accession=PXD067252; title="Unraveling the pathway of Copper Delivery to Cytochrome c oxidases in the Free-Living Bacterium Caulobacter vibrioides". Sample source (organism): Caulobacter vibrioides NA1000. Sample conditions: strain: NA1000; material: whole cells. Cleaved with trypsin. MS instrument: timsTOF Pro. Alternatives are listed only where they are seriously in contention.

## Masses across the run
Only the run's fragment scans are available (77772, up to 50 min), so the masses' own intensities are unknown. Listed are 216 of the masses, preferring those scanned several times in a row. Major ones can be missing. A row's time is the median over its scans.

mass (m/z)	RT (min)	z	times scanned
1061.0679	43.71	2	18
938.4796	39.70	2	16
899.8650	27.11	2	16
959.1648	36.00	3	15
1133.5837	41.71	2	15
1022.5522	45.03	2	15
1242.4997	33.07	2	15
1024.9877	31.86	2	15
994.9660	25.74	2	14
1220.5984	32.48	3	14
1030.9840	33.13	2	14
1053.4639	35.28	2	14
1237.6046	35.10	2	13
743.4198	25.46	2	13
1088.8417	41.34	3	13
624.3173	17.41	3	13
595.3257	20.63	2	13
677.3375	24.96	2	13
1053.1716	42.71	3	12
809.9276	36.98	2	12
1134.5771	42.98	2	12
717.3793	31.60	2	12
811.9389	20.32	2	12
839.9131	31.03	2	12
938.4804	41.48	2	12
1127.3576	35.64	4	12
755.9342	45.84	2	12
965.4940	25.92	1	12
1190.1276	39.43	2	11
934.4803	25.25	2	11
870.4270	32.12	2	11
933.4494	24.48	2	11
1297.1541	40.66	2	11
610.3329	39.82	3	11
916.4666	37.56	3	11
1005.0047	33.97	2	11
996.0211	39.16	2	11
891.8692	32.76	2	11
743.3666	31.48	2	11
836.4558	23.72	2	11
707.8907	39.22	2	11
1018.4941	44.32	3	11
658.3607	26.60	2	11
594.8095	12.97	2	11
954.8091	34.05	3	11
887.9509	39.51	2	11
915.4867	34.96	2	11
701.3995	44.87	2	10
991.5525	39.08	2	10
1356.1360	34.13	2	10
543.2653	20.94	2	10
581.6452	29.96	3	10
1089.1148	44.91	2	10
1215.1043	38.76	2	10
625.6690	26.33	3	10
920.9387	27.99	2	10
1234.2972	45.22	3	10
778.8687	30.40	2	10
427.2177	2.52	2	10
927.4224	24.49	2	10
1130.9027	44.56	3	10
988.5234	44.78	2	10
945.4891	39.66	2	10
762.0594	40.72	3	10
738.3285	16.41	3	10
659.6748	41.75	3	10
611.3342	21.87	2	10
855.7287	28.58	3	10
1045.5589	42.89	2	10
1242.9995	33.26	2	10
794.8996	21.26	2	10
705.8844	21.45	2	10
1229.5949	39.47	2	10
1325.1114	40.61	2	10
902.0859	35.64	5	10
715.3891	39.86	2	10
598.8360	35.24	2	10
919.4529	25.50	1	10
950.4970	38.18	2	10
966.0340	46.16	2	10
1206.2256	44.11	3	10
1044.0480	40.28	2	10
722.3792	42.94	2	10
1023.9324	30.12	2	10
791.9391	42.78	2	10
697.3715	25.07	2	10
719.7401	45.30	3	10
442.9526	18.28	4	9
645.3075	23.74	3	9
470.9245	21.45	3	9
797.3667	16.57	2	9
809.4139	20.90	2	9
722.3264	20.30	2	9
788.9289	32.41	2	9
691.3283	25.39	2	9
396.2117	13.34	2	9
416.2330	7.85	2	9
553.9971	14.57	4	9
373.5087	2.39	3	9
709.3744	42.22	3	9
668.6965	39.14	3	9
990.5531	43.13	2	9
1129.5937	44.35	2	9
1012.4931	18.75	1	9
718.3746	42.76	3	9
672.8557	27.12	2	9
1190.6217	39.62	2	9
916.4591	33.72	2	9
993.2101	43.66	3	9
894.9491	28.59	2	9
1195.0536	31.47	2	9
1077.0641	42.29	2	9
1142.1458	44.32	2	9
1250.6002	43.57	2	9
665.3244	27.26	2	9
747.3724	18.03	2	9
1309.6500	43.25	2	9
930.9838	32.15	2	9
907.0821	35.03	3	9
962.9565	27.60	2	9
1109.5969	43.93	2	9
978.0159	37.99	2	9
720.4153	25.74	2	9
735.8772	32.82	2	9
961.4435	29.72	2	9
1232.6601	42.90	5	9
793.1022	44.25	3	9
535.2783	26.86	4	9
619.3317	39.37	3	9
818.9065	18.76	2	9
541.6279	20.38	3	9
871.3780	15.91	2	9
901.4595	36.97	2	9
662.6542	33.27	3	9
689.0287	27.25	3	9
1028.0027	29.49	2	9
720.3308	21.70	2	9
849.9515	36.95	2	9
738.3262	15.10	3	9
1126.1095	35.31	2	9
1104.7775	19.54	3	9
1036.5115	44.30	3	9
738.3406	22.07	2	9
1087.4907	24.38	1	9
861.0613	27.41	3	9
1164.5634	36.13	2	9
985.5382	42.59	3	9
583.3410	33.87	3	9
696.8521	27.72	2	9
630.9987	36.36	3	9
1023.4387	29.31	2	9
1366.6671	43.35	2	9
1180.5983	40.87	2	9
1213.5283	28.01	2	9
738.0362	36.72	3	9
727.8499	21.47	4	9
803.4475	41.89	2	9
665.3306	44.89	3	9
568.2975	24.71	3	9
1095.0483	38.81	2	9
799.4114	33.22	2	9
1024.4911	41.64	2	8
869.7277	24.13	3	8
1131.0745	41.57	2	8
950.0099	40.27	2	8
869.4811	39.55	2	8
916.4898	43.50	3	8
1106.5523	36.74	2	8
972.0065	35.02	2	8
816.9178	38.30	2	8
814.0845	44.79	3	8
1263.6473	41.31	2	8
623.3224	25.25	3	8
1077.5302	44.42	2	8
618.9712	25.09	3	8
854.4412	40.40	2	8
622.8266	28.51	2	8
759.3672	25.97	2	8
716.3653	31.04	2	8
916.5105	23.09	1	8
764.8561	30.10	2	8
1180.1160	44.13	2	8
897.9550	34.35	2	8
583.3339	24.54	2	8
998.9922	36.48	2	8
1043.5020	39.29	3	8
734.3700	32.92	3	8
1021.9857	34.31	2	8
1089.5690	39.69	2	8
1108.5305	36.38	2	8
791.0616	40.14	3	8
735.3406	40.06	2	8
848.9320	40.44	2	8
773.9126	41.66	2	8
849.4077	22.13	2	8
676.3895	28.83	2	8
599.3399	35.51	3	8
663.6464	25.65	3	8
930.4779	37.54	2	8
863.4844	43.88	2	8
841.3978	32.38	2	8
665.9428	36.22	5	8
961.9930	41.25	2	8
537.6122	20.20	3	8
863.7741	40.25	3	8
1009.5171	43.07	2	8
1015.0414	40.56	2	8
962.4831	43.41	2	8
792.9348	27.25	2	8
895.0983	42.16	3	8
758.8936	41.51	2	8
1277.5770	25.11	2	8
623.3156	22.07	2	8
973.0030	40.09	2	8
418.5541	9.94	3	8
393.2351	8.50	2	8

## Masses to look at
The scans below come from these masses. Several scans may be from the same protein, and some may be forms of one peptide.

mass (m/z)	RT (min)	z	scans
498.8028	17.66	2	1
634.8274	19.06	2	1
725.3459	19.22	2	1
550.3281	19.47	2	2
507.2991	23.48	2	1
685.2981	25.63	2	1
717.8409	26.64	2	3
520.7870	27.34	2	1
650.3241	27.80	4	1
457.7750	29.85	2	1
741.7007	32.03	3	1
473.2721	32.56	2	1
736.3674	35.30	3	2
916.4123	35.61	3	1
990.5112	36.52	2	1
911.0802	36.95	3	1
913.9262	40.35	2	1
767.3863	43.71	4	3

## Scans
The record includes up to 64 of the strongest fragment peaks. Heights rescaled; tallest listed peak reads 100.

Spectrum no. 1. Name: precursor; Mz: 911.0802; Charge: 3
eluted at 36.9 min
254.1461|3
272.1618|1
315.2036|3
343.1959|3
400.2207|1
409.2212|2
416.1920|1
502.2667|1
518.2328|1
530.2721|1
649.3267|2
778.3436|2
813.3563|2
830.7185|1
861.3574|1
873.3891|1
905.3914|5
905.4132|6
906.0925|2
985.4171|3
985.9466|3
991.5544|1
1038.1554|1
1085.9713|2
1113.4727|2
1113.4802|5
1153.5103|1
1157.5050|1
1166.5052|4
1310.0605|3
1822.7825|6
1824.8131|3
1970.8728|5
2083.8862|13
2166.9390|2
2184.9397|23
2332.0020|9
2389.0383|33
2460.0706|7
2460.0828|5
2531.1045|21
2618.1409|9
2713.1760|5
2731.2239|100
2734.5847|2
Possible identities: {"LSAAGFTNFTQDHLDYHGSMEAYR": "99%"}
From: UDP-N-acetylmuramoyl-L-alanyl-D-glutamate--2,6-diaminopimelate ligase (murE, Q9A595)
Matched peaks: b3-H2O (254.1461), b3 (272.1618), a4 (315.2036), b4 (343.1959), b5 (400.2207), y3 (409.2212), y7 (813.3563), y14^2 (861.3574), y23^3 (873.3891), parent-NH3^3 (905.4132), y16^2 (985.4171), y9 (1113.4802), b21-NH3^2 (1153.5103), y19-H2O^2 (1157.5050), y19^2 (1166.5052), y15 (1822.7825), y17 (2083.8862), y18-H2O (2166.9390), y18 (2184.9397), y19 (2332.0020), y20 (2389.0383), y21 (2460.0706), y22 (2531.1045), y23 (2618.1409), parent (2731.2239)

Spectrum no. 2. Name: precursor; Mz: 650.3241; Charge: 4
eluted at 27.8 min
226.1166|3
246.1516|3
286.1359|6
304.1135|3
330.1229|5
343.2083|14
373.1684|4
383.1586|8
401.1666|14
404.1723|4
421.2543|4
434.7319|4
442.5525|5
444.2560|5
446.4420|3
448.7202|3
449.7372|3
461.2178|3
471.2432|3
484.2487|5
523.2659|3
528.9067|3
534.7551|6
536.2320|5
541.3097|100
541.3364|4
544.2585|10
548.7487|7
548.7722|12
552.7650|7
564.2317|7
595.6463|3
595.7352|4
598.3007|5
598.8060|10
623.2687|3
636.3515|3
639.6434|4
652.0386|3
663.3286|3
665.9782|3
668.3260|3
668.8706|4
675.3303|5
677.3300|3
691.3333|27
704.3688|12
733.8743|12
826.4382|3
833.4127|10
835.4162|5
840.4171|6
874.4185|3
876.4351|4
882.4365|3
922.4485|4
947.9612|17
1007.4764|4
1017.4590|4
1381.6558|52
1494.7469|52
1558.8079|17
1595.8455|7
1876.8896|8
Possible identities: {"LSHAHGGVHAEVEGIPSSEYPTPAR": "99%"}
From: dTDP-4-dehydrorhamnose reductase (CCNA_01198, A0A0H3C6R2)
Matched peaks: y2 (246.1516), SSE internal (304.1135), y3 (343.2083), PSSE internal (401.1666), y4 (444.2560), b9^2 (448.7202), b14^3 (461.2178), b10^2 (484.2487), y5 (541.3097), y10-NH3^2 (544.2585), b11^2 (548.7722), y10^2 (552.7650), PSSEY internal (564.2317), b12^2 (598.3007), b14^2 (691.3333), y6 (704.3688), y7 (833.4127), b18-H2O^2 (874.4185), b19^2 (947.9612), y9 (1007.4764), b14 (1381.6558), b15 (1494.7469), b19-H2O (1876.8896)

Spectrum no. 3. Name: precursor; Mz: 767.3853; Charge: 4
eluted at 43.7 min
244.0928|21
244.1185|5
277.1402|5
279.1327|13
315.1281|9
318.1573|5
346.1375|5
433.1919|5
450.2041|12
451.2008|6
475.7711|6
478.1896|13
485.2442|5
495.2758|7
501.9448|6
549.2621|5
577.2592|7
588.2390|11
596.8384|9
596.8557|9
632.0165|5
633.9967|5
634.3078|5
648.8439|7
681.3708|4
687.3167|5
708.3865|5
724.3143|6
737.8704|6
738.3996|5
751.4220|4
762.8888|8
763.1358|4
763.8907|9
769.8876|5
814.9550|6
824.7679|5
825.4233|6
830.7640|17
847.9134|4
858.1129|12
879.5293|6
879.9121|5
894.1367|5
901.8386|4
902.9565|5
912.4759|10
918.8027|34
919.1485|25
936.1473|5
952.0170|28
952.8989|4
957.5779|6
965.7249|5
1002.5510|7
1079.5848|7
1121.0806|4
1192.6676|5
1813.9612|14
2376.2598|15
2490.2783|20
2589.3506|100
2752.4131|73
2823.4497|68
Possible identities: {"GGEAYVDYAHTPDGLQTVLEALRPHTAGK": "90%"}
From: UDP-N-acetylmuramoyl-L-alanyl-D-glutamate--2,6-diaminopimelate ligase (murE, Q9A595)
Matched peaks: b3 (244.0928), b4 (315.1281), y9^2 (475.7711), b5 (478.1896), y5-H2O (495.2758), a6 (549.2621), b6 (577.2592), y11^2 (596.8384), parent-H2O^4 (762.8888), parent-NH3^4 (763.1358), y23^3 (830.7640), y8 (879.5293), y18^2 (952.0170), y19^2 (1002.5510), y10 (1079.5848), y11 (1192.6676), y23 (2490.2783), y24 (2589.3506), y25 (2752.4131), y26 (2823.4497)

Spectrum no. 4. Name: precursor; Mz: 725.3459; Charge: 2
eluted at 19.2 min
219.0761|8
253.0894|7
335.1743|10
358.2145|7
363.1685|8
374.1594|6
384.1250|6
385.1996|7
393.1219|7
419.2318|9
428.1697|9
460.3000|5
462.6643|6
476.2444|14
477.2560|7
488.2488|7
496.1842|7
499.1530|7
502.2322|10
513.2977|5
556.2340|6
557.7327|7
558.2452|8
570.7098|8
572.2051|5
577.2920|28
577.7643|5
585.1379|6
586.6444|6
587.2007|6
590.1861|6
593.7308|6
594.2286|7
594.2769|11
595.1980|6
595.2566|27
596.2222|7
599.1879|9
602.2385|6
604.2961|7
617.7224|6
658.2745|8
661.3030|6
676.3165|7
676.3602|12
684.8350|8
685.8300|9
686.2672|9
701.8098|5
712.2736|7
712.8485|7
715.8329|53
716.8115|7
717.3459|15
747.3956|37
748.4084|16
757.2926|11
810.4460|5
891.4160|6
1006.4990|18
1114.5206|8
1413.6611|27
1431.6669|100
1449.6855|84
Possible identities: {"QPAM[Oxidation]C[Carbamidomethyl]VAVTGTNGK": "99%"}
From: UDP-N-acetylmuramoyl-L-alanyl-D-glutamate--2,6-diaminopimelate ligase (murE, Q9A595)
Matched peaks: y5 (476.2444), y6 (577.2920), b5-NH3 (587.2007), y7 (676.3602), b6-NH3 (686.2672), y8 (747.3956), b7-NH3 (757.2926), y10 (1006.4990), parent (1449.6855)

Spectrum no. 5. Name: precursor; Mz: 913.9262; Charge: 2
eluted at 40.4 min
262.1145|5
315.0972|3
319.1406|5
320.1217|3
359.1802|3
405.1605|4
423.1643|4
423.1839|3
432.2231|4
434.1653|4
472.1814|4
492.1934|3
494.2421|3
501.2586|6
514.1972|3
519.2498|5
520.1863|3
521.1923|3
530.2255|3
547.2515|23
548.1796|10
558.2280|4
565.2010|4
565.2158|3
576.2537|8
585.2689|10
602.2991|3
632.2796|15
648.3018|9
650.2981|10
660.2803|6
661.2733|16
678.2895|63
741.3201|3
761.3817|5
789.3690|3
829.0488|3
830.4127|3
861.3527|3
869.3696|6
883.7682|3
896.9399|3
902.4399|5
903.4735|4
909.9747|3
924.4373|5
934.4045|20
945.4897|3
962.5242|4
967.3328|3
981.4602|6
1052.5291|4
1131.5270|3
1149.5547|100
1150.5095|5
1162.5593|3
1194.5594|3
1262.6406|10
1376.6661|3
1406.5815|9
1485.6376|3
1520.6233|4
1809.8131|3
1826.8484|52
Possible identities: {"MDGFNLPAGYLASDEAR": "90%"}
From: HipA-related phosphatidylinositol 3/4-kinase (CCNA_02821, A0A0H3CA27)
Matched peaks: GFN internal (319.1406), DGF internal (320.1217), GFNL internal (432.2231), DGFN internal (434.1653), b5-NH3 (548.1796), b5 (565.2010), y6 (648.3018), a6 (650.2981), b6-H2O (660.2803), b6-NH3 (661.2733), b6 (678.2895), y7 (761.3817), y8 (924.4373), y9 (981.4602), y11-H2O (1131.5270), y11 (1149.5547), y12 (1262.6406), y13 (1376.6661)

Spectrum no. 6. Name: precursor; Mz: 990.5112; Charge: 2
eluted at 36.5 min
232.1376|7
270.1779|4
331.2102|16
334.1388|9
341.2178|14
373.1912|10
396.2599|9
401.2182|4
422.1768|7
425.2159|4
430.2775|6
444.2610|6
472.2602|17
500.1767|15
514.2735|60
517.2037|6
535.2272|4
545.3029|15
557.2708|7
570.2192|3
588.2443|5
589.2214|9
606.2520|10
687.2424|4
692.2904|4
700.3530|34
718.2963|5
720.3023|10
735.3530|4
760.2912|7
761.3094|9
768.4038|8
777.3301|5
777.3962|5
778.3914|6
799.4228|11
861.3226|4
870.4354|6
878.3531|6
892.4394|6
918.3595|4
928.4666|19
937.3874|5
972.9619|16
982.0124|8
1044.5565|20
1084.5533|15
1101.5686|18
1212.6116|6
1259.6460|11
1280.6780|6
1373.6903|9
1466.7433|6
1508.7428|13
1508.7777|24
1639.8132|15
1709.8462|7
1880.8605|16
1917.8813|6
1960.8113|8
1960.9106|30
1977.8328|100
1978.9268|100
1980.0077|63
Possible identities: {"VVAAMPAQQGVEVWPQGGR": "99%"}
From: Methyltransferase (CCNA_00554, A0A0H3C5R0)
Matched peaks: y2 (232.1376), b3 (270.1779), b4 (341.2178), VAAM internal (373.1912), PAQQ internal (425.2159), a5 (444.2610), b5 (472.2602), y5 (514.2735), y6 (700.3530), b8 (768.4038), y7 (799.4228), y8 (928.4666), parent-NH3^2 (982.0124), y10 (1084.5533), y11 (1212.6116), b13 (1280.6780), b14 (1466.7433), y14 (1508.7777), y15 (1639.8132), parent (1980.0077)

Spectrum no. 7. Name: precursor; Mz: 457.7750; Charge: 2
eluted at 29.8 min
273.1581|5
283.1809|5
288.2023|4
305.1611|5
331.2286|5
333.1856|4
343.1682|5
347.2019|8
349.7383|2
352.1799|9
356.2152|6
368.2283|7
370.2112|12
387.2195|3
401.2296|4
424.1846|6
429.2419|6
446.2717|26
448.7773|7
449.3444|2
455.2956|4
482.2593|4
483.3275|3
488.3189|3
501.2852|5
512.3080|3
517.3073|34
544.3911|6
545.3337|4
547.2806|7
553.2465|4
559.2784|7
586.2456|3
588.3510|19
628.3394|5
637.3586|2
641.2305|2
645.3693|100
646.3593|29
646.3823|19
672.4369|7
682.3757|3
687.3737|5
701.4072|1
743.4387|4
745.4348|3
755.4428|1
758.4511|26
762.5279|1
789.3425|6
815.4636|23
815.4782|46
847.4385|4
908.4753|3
Possible identities: none found

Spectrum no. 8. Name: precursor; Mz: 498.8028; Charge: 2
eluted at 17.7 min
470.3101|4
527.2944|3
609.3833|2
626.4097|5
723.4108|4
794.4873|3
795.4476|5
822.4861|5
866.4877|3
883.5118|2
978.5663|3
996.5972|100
Possible identities: {"LAADRPVVR": "99%"}
From: dTDP-4-dehydrorhamnose reductase (CCNA_01198, A0A0H3C6R2)
Matched peaks: y4 (470.3101), b5 (527.2944), y5-NH3 (609.3833), y5 (626.4097), b7 (723.4108), a8 (794.4873), y7-NH3 (795.4476), b8 (822.4861), y8-NH3 (866.4877), y8 (883.5118), parent (996.5972)

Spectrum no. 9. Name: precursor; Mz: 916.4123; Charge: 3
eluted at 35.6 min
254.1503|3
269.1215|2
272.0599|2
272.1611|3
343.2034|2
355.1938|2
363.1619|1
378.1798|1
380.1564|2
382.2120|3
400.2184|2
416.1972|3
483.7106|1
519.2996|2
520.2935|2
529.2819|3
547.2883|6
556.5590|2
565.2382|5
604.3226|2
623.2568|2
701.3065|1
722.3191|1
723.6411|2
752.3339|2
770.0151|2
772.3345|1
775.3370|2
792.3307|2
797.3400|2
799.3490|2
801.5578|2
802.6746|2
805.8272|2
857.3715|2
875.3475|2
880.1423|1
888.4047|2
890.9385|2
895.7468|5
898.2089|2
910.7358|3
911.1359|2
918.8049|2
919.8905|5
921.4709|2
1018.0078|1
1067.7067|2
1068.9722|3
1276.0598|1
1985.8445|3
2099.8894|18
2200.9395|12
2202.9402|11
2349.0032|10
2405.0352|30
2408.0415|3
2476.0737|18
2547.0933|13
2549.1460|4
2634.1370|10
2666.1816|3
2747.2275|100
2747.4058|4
Relative to scan 1, this peptide measures about 16.00 Da heavier. Recurring here: that scan's b3, b4 and b5. Moved by the same mass: that scan's y17 to 2099.8894, y18 to 2200.9395, y20 to 2405.0352, y21 to 2476.0737, y22 to 2547.0933.
Possible identities: {"LSAAGFTNFTQDHLDYHGSM[Oxidation]EAYR": "99%"}
From: UDP-N-acetylmuramoyl-L-alanyl-D-glutamate--2,6-diaminopimelate ligase (murE, Q9A595)
Matched peaks: b3-H2O (254.1503), b3 (272.1611), b4 (343.2034), b5-H2O (382.2120), b5 (400.2184), y8^2 (483.7106), b6-H2O (529.2819), b6 (547.2883), y9^2 (565.2382), y6 (772.3345), parent-NH3^3 (910.7358), y15^2 (919.8905), y16 (1985.8445), y17 (2099.8894), y18 (2200.9395), y20 (2405.0352), y21 (2476.0737), y22 (2547.0933), y23 (2634.1370), parent (2747.2275)

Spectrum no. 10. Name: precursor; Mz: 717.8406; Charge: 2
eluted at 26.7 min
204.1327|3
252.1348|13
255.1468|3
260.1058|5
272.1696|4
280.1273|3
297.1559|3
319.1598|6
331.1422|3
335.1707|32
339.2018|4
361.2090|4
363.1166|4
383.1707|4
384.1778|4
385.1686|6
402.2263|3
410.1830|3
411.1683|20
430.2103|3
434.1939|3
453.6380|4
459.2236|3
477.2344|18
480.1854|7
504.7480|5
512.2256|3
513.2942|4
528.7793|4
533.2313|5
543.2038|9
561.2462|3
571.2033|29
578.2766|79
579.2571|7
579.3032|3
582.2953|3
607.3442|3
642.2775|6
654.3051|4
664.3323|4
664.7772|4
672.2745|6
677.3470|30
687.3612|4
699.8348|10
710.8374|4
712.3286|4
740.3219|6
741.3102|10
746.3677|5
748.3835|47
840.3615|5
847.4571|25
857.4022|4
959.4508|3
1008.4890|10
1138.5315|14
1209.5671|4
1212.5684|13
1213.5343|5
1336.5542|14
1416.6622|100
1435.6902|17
Possible identities: {"QPAMC[Carbamidomethyl]VAVTGTN[Deamidated]GK": "98%"}
From: UDP-N-acetylmuramoyl-L-alanyl-D-glutamate--2,6-diaminopimelate ligase (murE, Q9A595)
Matched peaks: y2 (204.1327), C[Carbamidomethyl]V internal (260.1058), b3-NH3 (280.1273), b3 (297.1559), y3 (319.1598), C[Carbamidomethyl]VA internal (331.1422), AMC[Carbamidomethyl] internal (363.1166), b4-H2O (410.1830), b4-NH3 (411.1683), C[Carbamidomethyl]VAV internal (430.2103), y5-H2O (459.2236), y5 (477.2344), y6-NH3 (561.2462), b5-NH3 (571.2033), y6 (578.2766), y7 (677.3470), b7-H2O (740.3219), b7-NH3 (741.3102), y8 (748.3835), b8-NH3 (840.3615), y9 (847.4571), b8 (857.4022), y11 (1138.5315), y12 (1209.5671), b12-H2O (1213.5343)

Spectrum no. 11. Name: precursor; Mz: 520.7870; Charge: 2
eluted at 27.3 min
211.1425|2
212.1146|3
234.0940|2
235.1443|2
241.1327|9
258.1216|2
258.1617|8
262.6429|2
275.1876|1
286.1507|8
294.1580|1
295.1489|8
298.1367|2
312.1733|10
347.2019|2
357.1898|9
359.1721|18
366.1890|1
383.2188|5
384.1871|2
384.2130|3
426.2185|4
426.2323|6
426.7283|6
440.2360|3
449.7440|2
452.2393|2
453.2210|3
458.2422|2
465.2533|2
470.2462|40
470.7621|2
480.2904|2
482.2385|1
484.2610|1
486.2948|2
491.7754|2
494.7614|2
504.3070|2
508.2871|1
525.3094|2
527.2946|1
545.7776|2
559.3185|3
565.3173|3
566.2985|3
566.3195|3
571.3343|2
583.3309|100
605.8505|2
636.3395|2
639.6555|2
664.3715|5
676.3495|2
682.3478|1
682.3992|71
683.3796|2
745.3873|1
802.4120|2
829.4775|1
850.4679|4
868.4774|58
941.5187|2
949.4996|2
Possible identities: {"TAWVLSAHR": "99%"}
From: dTDP-4-dehydrorhamnose reductase (CCNA_01198, A0A0H3C6R2)
Matched peaks: AW internal (258.1216), y2-NH3 (295.1489), y2 (312.1733), AWV internal (357.1898), b3 (359.1721), y3-NH3 (366.1890), y3 (383.2188), y7-NH3^2 (426.2323), b4-H2O (440.2360), y4-H2O (452.2393), y4-NH3 (453.2210), b4 (458.2422), y4 (470.2462), y5-H2O (565.3173), y5-NH3 (566.2985), y5 (583.3309), y6 (682.3992), y7-H2O (850.4679), y7 (868.4774)

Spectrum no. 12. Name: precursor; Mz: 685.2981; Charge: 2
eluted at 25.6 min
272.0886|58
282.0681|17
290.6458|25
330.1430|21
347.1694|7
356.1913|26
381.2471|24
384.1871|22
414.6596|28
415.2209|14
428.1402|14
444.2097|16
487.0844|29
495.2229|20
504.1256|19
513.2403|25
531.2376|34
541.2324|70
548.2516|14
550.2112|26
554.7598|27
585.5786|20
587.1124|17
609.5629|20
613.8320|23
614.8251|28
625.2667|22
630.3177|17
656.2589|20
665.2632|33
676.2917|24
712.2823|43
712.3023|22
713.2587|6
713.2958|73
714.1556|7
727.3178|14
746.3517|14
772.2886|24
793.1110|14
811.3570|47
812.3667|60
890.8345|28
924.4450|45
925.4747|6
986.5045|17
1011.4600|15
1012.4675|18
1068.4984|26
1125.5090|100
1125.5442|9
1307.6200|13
Possible identities: {"DEGGSIVSYDGDR": "99%"}
From: Guanylate cyclase (CCNA_02786, A0A0H3CBG6)
Matched peaks: y3-NH3 (330.1430), y3 (347.1694), b5-H2O (428.1402), b6-H2O (541.2324), y11-NH3^2 (554.7598), y5 (625.2667), parent-H2O^2 (676.2917), y6 (712.2823), b8-H2O (727.3178), y7 (811.3570), y8 (924.4450), y9 (1011.4600), y9 iso1 (1012.4675), y10 (1068.4984), y11 (1125.5090)

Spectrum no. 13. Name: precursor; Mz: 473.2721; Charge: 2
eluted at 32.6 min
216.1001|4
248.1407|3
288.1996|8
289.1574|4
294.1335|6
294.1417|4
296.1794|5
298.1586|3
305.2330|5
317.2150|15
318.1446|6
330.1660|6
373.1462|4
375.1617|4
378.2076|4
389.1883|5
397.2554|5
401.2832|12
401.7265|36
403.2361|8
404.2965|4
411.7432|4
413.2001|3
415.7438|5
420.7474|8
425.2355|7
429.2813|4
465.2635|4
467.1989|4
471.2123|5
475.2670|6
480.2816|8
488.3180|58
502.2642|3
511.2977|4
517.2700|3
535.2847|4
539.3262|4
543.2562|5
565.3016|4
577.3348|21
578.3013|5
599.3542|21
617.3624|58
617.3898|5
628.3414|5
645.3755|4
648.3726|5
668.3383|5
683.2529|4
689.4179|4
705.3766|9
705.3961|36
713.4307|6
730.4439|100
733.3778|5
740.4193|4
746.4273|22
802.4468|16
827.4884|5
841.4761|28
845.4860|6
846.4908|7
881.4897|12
Possible identities: {"SQLESLIR": "99%"}
From: Methyltransferase (CCNA_00554, A0A0H3C5R0)
Matched peaks: b2 (216.1001), y2 (288.1996), LES internal (330.1660), y3 (401.2832), y7-H2O^2 (420.7474), y4 (488.3180), y5-H2O (599.3542), y5 (617.3624), y6-NH3 (713.4307), y6 (730.4439), y7-NH3 (841.4761)

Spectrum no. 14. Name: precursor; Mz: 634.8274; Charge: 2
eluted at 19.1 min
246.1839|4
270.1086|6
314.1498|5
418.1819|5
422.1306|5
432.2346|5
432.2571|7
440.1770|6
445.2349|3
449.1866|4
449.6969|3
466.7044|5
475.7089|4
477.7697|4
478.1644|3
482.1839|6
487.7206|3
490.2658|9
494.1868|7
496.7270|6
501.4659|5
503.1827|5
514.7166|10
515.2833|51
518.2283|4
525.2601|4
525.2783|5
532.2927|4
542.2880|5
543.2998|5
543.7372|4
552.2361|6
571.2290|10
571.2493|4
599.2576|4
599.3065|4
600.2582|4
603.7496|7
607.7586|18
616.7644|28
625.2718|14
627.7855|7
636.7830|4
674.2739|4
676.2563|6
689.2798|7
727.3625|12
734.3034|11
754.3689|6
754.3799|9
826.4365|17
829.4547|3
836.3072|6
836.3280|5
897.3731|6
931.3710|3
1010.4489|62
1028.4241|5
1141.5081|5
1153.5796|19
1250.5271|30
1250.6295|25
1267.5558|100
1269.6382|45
Possible identities: {"EGQKVPDPGDVK": "90%"}
From: Guanylate cyclase (CCNA_02786, A0A0H3CBG6)
Matched peaks: y2 (246.1839), y9^2 (477.7697), y5 (515.2833), b5-NH3 (525.2601), b5 (542.2880), y7 (727.3625), b7 (754.3689), y8 (826.4365)

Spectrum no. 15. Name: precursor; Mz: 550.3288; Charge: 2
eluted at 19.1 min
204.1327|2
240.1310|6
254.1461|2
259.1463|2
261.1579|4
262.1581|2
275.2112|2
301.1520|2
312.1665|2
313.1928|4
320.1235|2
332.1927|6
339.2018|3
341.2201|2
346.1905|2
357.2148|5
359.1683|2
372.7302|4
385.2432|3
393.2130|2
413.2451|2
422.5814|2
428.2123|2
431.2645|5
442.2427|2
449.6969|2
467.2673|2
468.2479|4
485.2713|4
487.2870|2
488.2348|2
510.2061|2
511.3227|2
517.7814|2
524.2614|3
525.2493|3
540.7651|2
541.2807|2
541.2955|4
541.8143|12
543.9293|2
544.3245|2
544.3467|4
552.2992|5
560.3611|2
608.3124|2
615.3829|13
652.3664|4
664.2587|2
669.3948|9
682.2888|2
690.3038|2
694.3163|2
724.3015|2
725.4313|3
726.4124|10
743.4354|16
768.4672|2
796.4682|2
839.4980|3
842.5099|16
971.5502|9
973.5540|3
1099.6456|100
Possible identities: {"KEVQALVAGGK": "99%"}
From: Pseudouridine synthase (CCNA_01915, A0A0H3C9F0)
Matched peaks: y2 (204.1327), b2-H2O (240.1310), y3 (261.1579), y4 (332.1927), b3-H2O (339.2018), LVAG internal (341.2201), b3 (357.2148), y9-NH3^2 (413.2451), EVQA internal (428.2123), y5 (431.2645), b4-H2O (467.2673), b4-NH3 (468.2479), b4 (485.2713), parent-NH3^2 (541.8143), y6 (544.3467), y7 (615.3829), b6-NH3 (652.3664), b6 (669.3948), y8-NH3 (726.4124), y8 (743.4354), b7 (768.4672), b8 (839.4980), y9 (842.5099), y10 (971.5502), parent (1099.6456)

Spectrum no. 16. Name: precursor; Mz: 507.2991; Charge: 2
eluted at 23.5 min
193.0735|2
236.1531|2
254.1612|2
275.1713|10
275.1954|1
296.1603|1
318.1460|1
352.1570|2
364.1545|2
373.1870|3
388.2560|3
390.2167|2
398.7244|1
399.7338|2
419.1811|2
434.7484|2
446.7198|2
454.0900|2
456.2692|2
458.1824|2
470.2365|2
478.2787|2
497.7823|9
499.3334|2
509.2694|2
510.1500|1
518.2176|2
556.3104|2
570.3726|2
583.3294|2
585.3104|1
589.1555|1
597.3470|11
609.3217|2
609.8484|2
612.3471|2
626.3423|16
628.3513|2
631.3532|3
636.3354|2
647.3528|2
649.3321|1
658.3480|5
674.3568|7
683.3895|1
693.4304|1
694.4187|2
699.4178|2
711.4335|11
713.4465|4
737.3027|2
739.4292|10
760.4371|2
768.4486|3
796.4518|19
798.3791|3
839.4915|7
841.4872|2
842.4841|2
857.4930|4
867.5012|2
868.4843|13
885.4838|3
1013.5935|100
Possible identities: {"RPLMGAIGAK": "99%"}
From: UDP-N-acetylmuramoyl-L-alanyl-D-glutamate--2,6-diaminopimelate ligase (murE, Q9A595)
Matched peaks: b2-H2O (236.1531), b2 (254.1612), y3 (275.1713), y4 (388.2560), b8-NH3^2 (390.2167), b8^2 (398.7244), PLMGAI internal (583.3294), b6-NH3 (609.3217), b6 (626.3423), y7 (647.3528), a7 (711.4335), b7 (739.4292), y8 (760.4371), b8 (796.4518), y9 (857.4930), parent (1013.5935)

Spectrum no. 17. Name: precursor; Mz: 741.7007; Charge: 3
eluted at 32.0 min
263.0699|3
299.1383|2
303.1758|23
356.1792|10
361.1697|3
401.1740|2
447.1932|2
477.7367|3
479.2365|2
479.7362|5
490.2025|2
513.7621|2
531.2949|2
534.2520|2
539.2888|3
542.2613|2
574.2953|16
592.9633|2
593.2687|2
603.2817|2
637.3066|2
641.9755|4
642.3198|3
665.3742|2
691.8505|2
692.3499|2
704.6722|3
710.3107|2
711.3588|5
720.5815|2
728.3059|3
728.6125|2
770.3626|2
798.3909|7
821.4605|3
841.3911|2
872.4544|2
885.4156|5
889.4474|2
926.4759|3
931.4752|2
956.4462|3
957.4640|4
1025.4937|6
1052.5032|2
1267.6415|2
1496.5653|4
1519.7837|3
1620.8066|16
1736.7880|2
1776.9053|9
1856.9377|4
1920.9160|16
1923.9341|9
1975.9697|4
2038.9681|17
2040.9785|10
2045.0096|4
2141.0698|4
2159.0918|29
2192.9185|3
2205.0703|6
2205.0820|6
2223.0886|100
Possible identities: {"LADM[Oxidation]GVTHLALEASSHGVDQR": "99%"}
From: UDP-N-acetylmuramoyl-L-alanyl-D-glutamate--2,6-diaminopimelate ligase (murE, Q9A595)
Matched peaks: y2 (303.1758), y6^2 (356.1792), y3-NH3 (401.1740), b4 (447.1932), b9^2 (477.7367), y10-H2O^2 (534.2520), y5 (574.2953), b6 (603.2817), y13^2 (691.8505), y13^2 iso1 (692.3499), y6 (711.3588), y7 (798.3909), b8 (841.3911), y8 (885.4156), y9 (956.4462), b10 (1025.4937), b12 (1267.6415), y14 (1519.7837), y15 (1620.8066), y17 (1776.9053), b19 (1920.9160), y18 (1923.9341), y19 (2038.9681), parent (2223.0886)

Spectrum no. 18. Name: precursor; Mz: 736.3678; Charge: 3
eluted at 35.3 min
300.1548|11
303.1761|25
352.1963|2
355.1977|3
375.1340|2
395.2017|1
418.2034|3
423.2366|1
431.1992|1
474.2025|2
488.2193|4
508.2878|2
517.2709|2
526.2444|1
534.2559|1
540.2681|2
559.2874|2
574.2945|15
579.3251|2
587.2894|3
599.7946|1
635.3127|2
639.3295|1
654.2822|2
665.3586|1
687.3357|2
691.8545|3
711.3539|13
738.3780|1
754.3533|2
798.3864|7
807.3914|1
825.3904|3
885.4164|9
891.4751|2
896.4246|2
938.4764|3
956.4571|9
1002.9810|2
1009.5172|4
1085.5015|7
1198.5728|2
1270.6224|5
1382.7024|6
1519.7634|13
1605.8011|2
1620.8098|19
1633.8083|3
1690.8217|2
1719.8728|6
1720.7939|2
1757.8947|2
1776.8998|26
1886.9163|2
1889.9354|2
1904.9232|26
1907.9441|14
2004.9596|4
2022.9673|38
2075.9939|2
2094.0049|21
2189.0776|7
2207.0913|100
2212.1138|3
Relative to scan 17, this peptide measures about 16.00 Da lighter. Shared peaks include that scan's y6, y7, y8, y9, y13^2, y14, y15 and y17. Moved by the same mass: that scan's b4 to 431.1992, b6 to 587.2894, b8 to 825.3904, b10 to 1009.5172, b19 to 1904.9232.
Possible identities: {"LADMGVTHLALEASSHGVDQR": "99%"}
From: UDP-N-acetylmuramoyl-L-alanyl-D-glutamate--2,6-diaminopimelate ligase (murE, Q9A595)
Matched peaks: b3 (300.1548), y2 (303.1761), THL internal (352.1963), ADMG internal (375.1340), GVTH internal (395.2017), y3 (418.2034), THLA internal (423.2366), b4 (431.1992), b5 (488.2193), y4 (517.2709), a6 (559.2874), y5 (574.2945), b6 (587.2894), y11^2 (599.7946), y12^2 (635.3127), y13^2 (691.8545), y6 (711.3539), y7 (798.3864), b8-H2O (807.3914), b8 (825.3904), y8 (885.4164), b9 (938.4764), y9 (956.4571), y19-H2O^2 (1002.9810), b10 (1009.5172), y10 (1085.5015), y11 (1198.5728), y13 (1382.7024), y14 (1519.7634), a16 (1605.8011), y15 (1620.8098), b16 (1633.8083), b17 (1690.8217), y16 (1719.8728), y17 (1776.8998), b19-H2O (1886.9163), y18-H2O (1889.9354), b19 (1904.9232), y18 (1907.9441), y19-H2O (2004.9596), y19 (2022.9673), y20-H2O (2075.9939), y20 (2094.0049), parent (2207.0913)

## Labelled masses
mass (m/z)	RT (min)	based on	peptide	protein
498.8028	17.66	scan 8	LAADRPVVR	dTDP-4-dehydrorhamnose reductase (A0A0H3C6R2)
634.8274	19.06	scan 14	EGQKVPDPGDVK	Guanylate cyclase (A0A0H3CBG6)
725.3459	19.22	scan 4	QPAM[Oxidation]C[Carbamidomethyl]VAVTGTNGK	murE
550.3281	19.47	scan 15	KEVQALVAGGK	Pseudouridine synthase (A0A0H3C9F0)
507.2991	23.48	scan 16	RPLMGAIGAK	murE
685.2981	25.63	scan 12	DEGGSIVSYDGDR	Guanylate cyclase (A0A0H3CBG6)
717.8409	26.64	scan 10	QPAMC[Carbamidomethyl]VAVTGTN[Deamidated]GK	murE
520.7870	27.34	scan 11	TAWVLSAHR	dTDP-4-dehydrorhamnose reductase (A0A0H3C6R2)
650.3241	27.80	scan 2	LSHAHGGVHAEVEGIPSSEYPTPAR	dTDP-4-dehydrorhamnose reductase (A0A0H3C6R2)
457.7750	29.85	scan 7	no label	-
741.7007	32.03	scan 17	LADM[Oxidation]GVTHLALEASSHGVDQR	murE
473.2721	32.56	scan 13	SQLESLIR	Methyltransferase (A0A0H3C5R0)
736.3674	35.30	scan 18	LADMGVTHLALEASSHGVDQR	murE
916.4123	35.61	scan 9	LSAAGFTNFTQDHLDYHGSM[Oxidation]EAYR	murE
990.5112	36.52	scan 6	VVAAMPAQQGVEVWPQGGR	Methyltransferase (A0A0H3C5R0)
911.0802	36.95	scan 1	LSAAGFTNFTQDHLDYHGSMEAYR	murE
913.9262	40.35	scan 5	MDGFNLPAGYLASDEAR	HipA-related phosphatidylinositol 3/4-kinase (A0A0H3CA27)
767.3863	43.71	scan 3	GGEAYVDYAHTPDGLQTVLEALRPHTAGK	murE

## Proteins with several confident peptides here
- Scans 1, 3, 4, 9, 10, 16, 17 and 18: 5 peptides of UDP-N-acetylmuramoyl-L-alanyl-D-glutamate--2,6-diaminopimelate ligase (murE, Q9A595). These scans cover residues 95-108, 166-186, 193-216, 344-372 and 388-397 of its 486 residues.
- Scans 2, 8 and 11: 3 peptides of dTDP-4-dehydrorhamnose reductase (CCNA_01198, A0A0H3C6R2). These scans cover residues 152-160, 170-178 and 235-259 of its 300 residues.
- Scans 6 and 13: 2 peptides of Methyltransferase (CCNA_00554, A0A0H3C5R0). These scans cover residues 60-78 and 156-163 of its 268 residues.
- Scans 12 and 14: 2 peptides of Guanylate cyclase (CCNA_02786, A0A0H3CBG6). These scans cover residues 23-34 and 84-96 of its 233 residues.